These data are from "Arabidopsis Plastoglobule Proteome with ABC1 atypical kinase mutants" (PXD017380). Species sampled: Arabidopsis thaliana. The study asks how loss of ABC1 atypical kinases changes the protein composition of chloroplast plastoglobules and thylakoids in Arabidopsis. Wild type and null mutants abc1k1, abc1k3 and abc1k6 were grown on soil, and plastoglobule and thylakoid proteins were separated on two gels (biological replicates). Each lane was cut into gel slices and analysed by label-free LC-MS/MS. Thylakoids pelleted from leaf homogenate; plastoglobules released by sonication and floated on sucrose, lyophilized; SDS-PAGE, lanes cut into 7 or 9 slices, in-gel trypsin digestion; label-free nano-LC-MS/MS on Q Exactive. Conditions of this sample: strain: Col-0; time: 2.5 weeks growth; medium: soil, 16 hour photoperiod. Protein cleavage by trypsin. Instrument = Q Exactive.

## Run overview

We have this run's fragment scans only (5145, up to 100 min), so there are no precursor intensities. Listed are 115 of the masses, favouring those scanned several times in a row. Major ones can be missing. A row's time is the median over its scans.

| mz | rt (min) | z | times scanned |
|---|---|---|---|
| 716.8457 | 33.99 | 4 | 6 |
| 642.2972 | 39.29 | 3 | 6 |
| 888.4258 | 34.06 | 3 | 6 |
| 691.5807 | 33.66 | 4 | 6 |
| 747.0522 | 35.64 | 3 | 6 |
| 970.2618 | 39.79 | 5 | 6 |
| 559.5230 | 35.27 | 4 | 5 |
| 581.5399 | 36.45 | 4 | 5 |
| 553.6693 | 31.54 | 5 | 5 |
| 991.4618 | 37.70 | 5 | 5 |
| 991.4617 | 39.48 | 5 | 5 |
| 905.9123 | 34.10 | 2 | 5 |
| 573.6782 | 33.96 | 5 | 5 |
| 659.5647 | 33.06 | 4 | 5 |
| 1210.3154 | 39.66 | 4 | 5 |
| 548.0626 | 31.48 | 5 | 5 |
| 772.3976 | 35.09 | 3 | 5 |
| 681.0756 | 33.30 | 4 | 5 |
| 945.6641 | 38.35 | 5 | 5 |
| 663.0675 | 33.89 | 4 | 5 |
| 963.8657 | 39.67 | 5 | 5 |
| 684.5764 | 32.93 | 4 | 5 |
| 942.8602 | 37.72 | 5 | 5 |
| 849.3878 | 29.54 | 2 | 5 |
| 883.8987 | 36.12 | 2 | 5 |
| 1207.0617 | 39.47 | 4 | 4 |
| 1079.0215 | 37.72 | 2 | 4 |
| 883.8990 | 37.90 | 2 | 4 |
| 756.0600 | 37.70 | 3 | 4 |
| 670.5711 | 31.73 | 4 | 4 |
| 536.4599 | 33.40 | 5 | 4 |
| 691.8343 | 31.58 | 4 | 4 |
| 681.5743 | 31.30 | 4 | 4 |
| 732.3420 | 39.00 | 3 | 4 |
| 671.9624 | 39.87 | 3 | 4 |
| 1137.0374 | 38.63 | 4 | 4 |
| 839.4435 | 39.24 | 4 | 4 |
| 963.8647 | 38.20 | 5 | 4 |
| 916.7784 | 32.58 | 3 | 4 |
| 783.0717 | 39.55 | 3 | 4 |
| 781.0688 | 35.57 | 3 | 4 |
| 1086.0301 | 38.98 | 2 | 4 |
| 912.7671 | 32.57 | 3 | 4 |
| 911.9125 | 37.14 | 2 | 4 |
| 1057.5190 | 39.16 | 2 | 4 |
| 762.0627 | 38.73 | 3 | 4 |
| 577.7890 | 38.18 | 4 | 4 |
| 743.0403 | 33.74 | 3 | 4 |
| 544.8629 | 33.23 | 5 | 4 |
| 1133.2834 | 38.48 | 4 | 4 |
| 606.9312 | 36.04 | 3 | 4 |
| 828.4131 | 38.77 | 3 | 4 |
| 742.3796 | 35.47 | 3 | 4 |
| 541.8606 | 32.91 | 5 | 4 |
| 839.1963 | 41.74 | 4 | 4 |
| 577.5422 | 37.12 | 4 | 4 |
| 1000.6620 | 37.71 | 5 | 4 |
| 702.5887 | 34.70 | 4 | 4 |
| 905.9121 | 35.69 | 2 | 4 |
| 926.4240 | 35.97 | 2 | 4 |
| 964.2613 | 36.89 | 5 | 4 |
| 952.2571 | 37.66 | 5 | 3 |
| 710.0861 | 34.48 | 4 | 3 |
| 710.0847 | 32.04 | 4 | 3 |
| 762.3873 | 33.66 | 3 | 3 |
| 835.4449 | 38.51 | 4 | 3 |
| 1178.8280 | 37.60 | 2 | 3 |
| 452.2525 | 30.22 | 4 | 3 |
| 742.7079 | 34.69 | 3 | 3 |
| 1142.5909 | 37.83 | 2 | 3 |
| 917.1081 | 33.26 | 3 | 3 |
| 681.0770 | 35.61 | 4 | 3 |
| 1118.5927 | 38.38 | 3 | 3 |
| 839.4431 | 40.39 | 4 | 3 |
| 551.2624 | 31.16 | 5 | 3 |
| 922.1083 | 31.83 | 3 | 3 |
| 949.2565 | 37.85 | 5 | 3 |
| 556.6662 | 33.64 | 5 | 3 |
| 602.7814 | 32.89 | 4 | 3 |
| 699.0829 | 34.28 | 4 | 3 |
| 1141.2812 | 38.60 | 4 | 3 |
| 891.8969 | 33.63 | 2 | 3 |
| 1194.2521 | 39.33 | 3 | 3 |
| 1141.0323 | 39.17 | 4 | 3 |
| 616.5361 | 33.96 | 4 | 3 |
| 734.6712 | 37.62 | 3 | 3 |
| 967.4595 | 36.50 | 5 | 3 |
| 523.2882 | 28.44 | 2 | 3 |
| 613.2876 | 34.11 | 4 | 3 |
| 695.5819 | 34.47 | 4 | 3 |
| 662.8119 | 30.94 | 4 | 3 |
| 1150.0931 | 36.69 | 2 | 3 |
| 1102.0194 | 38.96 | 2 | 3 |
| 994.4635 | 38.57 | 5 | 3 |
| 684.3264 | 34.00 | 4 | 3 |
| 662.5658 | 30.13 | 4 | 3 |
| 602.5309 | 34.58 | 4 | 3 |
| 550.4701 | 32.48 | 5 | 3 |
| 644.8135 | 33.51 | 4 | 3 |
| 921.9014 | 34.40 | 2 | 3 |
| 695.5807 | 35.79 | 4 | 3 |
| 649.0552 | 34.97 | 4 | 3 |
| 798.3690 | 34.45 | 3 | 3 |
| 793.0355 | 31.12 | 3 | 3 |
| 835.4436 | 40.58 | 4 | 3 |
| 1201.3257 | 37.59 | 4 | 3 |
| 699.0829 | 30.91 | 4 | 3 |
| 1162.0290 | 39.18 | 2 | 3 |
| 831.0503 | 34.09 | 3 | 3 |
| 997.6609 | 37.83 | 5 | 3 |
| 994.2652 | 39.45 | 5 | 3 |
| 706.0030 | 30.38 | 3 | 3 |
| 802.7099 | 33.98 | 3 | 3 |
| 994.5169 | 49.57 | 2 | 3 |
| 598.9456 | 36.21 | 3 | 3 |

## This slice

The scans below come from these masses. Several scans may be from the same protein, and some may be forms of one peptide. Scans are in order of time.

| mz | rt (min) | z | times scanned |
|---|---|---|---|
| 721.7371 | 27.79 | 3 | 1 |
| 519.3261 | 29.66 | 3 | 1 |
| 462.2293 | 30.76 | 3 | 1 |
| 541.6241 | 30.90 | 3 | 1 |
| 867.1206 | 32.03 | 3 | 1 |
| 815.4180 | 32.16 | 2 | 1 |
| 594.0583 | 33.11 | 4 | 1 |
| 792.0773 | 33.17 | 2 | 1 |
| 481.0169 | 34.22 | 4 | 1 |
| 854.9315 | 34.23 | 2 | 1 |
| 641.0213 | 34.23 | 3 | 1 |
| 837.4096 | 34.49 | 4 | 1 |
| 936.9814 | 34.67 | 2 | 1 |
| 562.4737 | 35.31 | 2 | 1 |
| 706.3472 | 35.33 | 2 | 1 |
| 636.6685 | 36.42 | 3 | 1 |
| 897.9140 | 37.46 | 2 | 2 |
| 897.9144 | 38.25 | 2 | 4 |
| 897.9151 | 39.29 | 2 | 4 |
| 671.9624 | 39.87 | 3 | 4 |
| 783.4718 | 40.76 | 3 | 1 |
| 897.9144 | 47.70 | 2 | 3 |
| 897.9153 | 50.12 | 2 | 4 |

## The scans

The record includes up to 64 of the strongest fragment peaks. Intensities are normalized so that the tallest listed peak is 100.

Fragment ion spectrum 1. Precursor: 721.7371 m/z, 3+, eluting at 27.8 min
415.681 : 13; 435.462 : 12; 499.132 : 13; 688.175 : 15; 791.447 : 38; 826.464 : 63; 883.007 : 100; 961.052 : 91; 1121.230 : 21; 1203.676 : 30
Interpretation: NQGVIAPTDRTVVVSTAHGLK (60%) or anything else (40%)
From: Threonine synthase 1, chloroplastic (TS1, Q9S7B5), if the peptide is right
Fragment ions:
mz,ion
826.464,y16++
883.007,y17++
961.052,y19++

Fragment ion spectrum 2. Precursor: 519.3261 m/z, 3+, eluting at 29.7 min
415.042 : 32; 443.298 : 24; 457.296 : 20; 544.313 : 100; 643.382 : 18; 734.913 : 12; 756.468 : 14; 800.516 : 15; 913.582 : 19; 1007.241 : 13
Interpretation: KVKVPTFLVPATQK (60%) or anything else (40%)
From: 3-isopropylmalate dehydratase large subunit, chloroplastic (IIL1, Q94AR8), if the peptide is right
Fragment ions:
mz,ion
457.296,b8++
544.313,y5
643.382,y6
756.468,y7
800.516,b7
913.582,b8

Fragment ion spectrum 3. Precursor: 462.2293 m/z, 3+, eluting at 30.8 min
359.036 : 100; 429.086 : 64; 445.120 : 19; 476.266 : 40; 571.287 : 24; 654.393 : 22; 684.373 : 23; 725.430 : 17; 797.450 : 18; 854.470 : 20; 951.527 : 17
Interpretation: SC(cam)WPGILAHESK (90%)
From: Probable 2-carboxy-D-arabinitol-1-phosphatase (At5g22620, Q9FNJ9)
Fragment ions:
mz,ion
476.266,y9++
571.287,y5
684.373,y6
797.450,y7
854.470,y8
951.527,y9

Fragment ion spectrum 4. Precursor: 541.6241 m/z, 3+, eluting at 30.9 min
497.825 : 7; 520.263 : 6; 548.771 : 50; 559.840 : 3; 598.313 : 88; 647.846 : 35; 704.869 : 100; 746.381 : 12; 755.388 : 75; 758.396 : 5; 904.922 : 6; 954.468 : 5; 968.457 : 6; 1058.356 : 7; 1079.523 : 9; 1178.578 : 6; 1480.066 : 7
Interpretation: ITNVVGTYEDLRSR (90%)
From: hypothetical protein (At3g07670, A0A384KCR9)
Fragment ions:
mz,ion
520.263,y8++
548.771,y9++
598.313,y10++
647.846,y11++
704.869,y12++
746.381,y13-H2O++
755.388,y13++
1079.523,y9-NH3
1178.578,y10-NH3

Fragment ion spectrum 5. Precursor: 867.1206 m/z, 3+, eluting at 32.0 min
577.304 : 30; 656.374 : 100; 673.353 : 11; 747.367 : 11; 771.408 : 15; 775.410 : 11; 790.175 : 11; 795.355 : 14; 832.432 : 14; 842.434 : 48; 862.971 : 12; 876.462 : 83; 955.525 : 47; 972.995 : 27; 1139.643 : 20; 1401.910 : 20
Interpretation: RLSGYPTTPKEDDALLADPSLSPR (90%)
From: COP9 signalosome complex subunit 3 (AT9943_LOCUS19111, A0A7G2FEI6)
Fragment ions:
mz,ion
577.304,b5
656.374,y6
673.353,b12++
771.408,y7
775.410,b7
842.434,y8
876.462,b8
955.525,y9
1139.643,y11

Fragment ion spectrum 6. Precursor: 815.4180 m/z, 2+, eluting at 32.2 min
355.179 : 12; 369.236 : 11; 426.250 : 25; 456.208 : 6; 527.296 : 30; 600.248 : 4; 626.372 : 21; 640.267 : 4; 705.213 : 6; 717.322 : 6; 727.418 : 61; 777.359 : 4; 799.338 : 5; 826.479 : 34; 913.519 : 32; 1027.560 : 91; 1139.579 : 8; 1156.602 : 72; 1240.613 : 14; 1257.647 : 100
Interpretation: VSWTENSVTVTGPPR (99%)
From: 3-phosphoshikimate 1-carboxyvinyltransferase, chloroplastic (At2g45300, P05466)
Fragment ions:
mz,ion
355.179,b3-H2O
426.250,y4
527.296,y5
626.372,y6
717.322,b6
727.418,y7
826.479,y8
913.519,y9
1027.560,y10
1139.579,y11-NH3
1156.602,y11
1240.613,y12-NH3
1257.647,y12

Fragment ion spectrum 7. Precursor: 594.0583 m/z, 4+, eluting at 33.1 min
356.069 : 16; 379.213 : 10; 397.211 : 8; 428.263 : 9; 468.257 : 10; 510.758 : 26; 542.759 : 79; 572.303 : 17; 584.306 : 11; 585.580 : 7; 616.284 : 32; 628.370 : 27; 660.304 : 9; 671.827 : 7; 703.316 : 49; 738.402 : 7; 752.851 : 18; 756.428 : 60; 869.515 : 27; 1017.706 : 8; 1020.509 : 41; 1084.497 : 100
Interpretation: ALKDSIQIVSSFPDM(ox)EKAYSK (90%)
From: Trigger factor-like protein TIG, Chloroplastic (TIG, Q8S9L5)
Fragment ions:
mz,ion
397.211,y3
510.758,y9-CH4SO++
542.759,y9++
616.284,y10++
628.370,b6
703.316,y12++
738.402,b7-H2O
752.851,y13++
756.428,b7
869.515,b8
1020.509,y9-CH4SO
1084.497,y9

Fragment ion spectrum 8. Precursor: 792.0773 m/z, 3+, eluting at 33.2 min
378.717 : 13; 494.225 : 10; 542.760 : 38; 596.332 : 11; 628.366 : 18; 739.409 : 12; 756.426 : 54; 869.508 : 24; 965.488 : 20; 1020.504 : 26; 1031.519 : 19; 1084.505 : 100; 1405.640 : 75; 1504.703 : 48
Interpretation: ALKDSIQIVSSFPDM(ox)EKAYSK with an M+1 precursor (90%)
From: Trigger factor-like protein TIG, Chloroplastic (TIG, Q8S9L5)
Fragment ions:
mz,ion
378.717,b7++
494.225,y8++
542.760,y9++
596.332,y5
628.366,b6
739.409,b7-NH3
756.426,b7
869.508,b8
1020.504,y9-CH4SO
1084.505,y9
1405.640,y12
1504.703,y13

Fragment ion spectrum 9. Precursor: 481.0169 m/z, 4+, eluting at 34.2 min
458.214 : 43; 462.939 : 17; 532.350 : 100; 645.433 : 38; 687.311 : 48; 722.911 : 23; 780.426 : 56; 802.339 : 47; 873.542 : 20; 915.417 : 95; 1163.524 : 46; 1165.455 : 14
Interpretation: TFLDARSEQDLLSGIKK (90%)
From: Glycerol-3-phosphate acyltransferase, chloroplastic (ATS1, Q43307)
Fragment ions:
mz,ion
532.350,y5
645.433,y6
722.911,y13++
780.426,y14++
873.542,y8
1163.524,b10

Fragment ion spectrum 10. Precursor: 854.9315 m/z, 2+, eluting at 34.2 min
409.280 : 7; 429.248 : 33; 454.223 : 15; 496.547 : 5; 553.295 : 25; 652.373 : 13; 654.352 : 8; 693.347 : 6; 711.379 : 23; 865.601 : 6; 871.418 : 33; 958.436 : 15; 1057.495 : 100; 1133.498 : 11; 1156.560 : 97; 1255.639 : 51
Interpretation: AGDPIVVWC(cam)GPQPNAK (90%)
From: COP9 signalosome complex subunit 3 (AT9943_LOCUS19111, A0A7G2FEI6)
Fragment ions:
mz,ion
409.280,int PIVV
429.248,y4
454.223,b5
553.295,b6
652.373,b7
654.352,y6
711.379,y7
871.418,y8
1057.495,y9
1156.560,y10
1255.639,y11

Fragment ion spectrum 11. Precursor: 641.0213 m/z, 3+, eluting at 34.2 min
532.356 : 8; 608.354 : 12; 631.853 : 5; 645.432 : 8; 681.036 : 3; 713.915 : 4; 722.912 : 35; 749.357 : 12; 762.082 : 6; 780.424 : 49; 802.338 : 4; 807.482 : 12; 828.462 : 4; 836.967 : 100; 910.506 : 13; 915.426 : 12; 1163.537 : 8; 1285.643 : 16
The same neutral mass as scan 9, in a different charge state and at about the same time. Recurring here: scan 9's b10, y6, y13++ and y14++.
Interpretation: TFLDARSEQDLLSGIKK (90%)
From: Glycerol-3-phosphate acyltransferase, chloroplastic (ATS1, Q43307)
Fragment ions:
mz,ion
645.432,y6
722.912,y13++
780.424,y14++
828.462,y15-NH3++
836.967,y15++
910.506,y16++
1163.537,b10

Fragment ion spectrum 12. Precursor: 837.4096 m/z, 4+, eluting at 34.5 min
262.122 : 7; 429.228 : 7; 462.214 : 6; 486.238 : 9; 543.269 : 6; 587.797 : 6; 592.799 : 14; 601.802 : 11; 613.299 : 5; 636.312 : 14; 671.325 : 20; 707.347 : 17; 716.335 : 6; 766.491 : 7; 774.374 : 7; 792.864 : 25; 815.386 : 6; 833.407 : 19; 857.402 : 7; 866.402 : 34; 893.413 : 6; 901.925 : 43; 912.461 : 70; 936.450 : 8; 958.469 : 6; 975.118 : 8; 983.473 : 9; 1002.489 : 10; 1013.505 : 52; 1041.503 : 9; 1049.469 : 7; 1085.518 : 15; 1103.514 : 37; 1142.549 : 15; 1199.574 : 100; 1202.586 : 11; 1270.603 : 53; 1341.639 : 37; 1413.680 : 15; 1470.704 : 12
Interpretation: SELVQDKESSVAASIAFNEAAGETPSELSHSR (99%)
From: Glycerol-3-phosphate acyltransferase, chloroplastic (ATS1, Q43307)
Fragment ions:
mz,ion
429.228,b4
486.238,y4
543.269,b10-H2O++
592.799,b11-H2O++
601.802,b11++
671.325,y13++
707.347,b14-H2O++
792.864,y15++
815.386,y7
857.402,y16-H2O++
866.402,y16++
893.413,y17-NH3++
901.925,y17++
912.461,y8
958.469,y18++
1013.505,y9
1085.518,b10-H2O
1103.514,b10
1142.549,y10
1199.574,y11
1202.586,b11
1270.603,y12
1341.639,y13
1413.680,b14-H2O
1470.704,y14

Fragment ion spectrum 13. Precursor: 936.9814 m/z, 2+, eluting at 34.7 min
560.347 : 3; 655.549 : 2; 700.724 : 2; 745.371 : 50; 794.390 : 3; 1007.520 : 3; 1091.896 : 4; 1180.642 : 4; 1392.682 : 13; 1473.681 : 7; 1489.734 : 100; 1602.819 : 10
Interpretation: NGVIPPDATTLNYVENR (90%)
From: 3-isopropylmalate dehydratase large subunit, chloroplastic (IIL1, Q94AR8)
Fragment ions:
mz,ion
745.371,y13++
794.390,y6
1392.682,y12
1489.734,y13
1602.819,y14

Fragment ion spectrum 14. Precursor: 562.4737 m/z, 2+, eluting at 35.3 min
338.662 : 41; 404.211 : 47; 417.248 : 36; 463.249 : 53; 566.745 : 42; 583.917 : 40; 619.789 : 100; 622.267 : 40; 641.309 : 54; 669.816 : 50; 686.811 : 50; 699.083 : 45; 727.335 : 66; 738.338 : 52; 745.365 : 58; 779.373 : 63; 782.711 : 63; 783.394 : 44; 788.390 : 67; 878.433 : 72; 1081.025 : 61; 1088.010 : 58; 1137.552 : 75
Interpretation: unknown

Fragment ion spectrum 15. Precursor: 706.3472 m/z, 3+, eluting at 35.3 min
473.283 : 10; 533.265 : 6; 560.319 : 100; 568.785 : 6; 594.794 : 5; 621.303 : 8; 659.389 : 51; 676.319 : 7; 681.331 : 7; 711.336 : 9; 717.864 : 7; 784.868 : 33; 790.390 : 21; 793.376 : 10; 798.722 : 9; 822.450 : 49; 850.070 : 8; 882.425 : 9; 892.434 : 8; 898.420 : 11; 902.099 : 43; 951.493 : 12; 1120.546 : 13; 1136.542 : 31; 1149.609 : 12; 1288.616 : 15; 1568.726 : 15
Interpretation: not identified

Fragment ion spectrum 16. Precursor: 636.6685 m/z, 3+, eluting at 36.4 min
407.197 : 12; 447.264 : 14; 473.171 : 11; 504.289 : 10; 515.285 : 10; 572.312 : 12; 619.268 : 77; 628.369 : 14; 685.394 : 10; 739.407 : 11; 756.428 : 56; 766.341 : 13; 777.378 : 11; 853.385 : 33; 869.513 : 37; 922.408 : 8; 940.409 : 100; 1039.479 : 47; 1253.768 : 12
Relative to scan 7, this peptide measures about 465.22 Da lighter. Recurring here: that scan's b6, b7 and b8.
Interpretation: ALKDSIQIVSSFPDMEK (99%)
From: Trigger factor-like protein TIG, Chloroplastic (TIG, Q8S9L5)
Fragment ions:
mz,ion
407.197,y3
473.171,int PDME
515.285,b5
628.369,b6
739.407,b7-NH3
756.428,b7
766.341,y6
853.385,y7
869.513,b8
922.408,y8-H2O
940.409,y8
1039.479,y9

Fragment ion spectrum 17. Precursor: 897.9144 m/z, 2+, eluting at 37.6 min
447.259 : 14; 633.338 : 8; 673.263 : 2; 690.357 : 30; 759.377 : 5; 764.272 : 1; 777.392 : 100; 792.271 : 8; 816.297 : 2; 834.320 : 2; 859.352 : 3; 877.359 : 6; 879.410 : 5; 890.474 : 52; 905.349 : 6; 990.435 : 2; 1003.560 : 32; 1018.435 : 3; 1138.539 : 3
Interpretation: unidentified

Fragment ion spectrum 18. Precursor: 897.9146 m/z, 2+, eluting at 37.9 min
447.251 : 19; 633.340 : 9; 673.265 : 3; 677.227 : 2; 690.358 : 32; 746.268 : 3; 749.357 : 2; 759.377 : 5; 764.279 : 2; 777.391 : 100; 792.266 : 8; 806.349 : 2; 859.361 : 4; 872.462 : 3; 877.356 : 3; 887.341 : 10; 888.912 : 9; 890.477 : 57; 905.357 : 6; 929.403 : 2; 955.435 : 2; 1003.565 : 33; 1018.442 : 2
Interpretation: unassigned

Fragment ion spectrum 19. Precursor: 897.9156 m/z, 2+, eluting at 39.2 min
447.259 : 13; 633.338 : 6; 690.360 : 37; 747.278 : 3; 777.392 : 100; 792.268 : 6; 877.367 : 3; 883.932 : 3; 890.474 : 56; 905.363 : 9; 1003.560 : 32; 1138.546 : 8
Interpretation: M(ox)ALSTEKLLDFSDT(ph)K (15%) or M(ox)ALSTEKLLDFS(ph)DTK (10%) or anything else (75%)
Localization is not certain.
From: hypothetical protein (AT9943_LOCUS11117, A0A7G2EQF8), if the peptide is right
Fragment ions, taking the likeliest candidate:
mz,ion
633.338,b11++
777.392,b7
792.268,y6
890.474,b8
905.363,y7
1003.560,b9

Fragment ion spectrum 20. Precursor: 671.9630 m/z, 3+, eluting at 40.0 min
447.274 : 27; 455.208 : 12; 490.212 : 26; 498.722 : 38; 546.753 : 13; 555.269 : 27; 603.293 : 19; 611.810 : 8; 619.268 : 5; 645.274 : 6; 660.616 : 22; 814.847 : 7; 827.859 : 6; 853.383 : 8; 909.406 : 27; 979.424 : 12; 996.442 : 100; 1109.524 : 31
Interpretation: no reliable match

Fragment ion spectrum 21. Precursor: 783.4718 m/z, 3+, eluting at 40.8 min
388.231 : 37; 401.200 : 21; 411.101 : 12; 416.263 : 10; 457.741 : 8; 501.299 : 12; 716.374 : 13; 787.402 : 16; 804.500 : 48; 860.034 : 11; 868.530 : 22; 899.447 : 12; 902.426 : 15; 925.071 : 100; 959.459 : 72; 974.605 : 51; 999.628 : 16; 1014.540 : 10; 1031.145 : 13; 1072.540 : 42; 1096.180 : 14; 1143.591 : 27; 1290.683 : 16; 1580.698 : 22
Interpretation: ASEIVLQPIREISGLIKLPGSK (45%) or ASEIVIQPIREISGLIKLPGSK (45%)
Leucine and isoleucine cannot be told apart here.
From: 3-phosphoshikimate 1-carboxyvinyltransferase, chloroplastic (At2g45300, P05466)
Fragment ions, taking the likeliest candidate:
mz,ion
401.200,b4
501.299,y5
804.500,y15++
868.530,y16++
925.071,y17++
974.605,y18++
999.628,y10
1031.145,y19++

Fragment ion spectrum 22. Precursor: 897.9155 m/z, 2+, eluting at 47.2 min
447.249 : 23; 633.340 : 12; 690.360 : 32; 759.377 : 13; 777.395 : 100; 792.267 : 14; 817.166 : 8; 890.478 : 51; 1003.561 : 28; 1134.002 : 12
Interpretation: no peptide assigned

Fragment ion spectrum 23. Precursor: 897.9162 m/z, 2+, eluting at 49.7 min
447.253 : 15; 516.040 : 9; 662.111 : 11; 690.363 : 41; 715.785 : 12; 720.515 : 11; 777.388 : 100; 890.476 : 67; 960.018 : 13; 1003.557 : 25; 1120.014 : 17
Interpretation: not identified

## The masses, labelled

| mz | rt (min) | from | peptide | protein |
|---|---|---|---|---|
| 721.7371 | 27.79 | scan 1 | NQGVIAPTDRTVVVSTAHGLK (uncertain) | TS1, if the peptide is right |
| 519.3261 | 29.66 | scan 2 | KVKVPTFLVPATQK (uncertain) | IIL1, if the peptide is right |
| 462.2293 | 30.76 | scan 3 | SC(cam)WPGILAHESK | At5g22620 |
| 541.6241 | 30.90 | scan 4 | ITNVVGTYEDLRSR | hypothetical protein (A0A384KCR9) |
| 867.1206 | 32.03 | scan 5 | RLSGYPTTPKEDDALLADPSLSPR | COP9 signalosome complex subunit 3 (A0A7G2FEI6) |
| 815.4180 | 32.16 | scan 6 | VSWTENSVTVTGPPR | At2g45300 |
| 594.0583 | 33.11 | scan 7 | ALKDSIQIVSSFPDM(ox)EKAYSK | TIG |
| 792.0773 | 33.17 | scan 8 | ALKDSIQIVSSFPDM(ox)EKAYSK with an M+1 precursor | TIG |
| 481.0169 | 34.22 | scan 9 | TFLDARSEQDLLSGIKK | ATS1 |
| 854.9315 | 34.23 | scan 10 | AGDPIVVWC(cam)GPQPNAK | COP9 signalosome complex subunit 3 (A0A7G2FEI6) |
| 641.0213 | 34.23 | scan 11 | TFLDARSEQDLLSGIKK | ATS1 |
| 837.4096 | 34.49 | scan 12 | SELVQDKESSVAASIAFNEAAGETPSELSHSR | ATS1 |
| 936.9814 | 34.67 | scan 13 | NGVIPPDATTLNYVENR | IIL1 |
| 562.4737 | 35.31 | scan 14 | unknown | - |
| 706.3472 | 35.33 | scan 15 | unknown | - |
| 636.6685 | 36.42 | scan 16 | ALKDSIQIVSSFPDMEK | TIG |
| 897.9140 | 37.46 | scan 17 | unknown | - |
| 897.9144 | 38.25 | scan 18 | unknown | - |
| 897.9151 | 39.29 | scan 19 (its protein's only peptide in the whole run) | M(ox)ALSTEKLLDFSDT(ph)K (only a guess) | hypothetical protein (A0A7G2EQF8), if the peptide is right (rests on one peptide) |
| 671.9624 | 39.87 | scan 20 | unknown | - |
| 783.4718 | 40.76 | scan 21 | ASEIVLQPIREISGLIKLPGSK (I or L uncertain) | At2g45300 |
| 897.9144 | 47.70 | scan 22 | unknown | - |
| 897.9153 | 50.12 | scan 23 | unknown | - |

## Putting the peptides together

- Scans 5 and 10: 2 peptides of COP9 signalosome complex subunit 3 (AT9943_LOCUS19111, A0A7G2FEI6). These scans cover residues 728-743 and 852-875 of its 921 residues.
- Scans 6 and 21: 2 peptides of 3-phosphoshikimate 1-carboxyvinyltransferase, chloroplastic (At2g45300, P05466). These scans cover residues 78-99 and 373-387 of its 520 residues.
- Scans 7, 8 and 16: 2 peptides of Trigger factor-like protein TIG, Chloroplastic (TIG, Q8S9L5). These scans cover residues 183-203 of its 547 residues.
- Scans 9, 11 and 12: 2 peptides of Glycerol-3-phosphate acyltransferase, chloroplastic (ATS1, Q43307). These scans cover residues 65-113 of its 459 residues.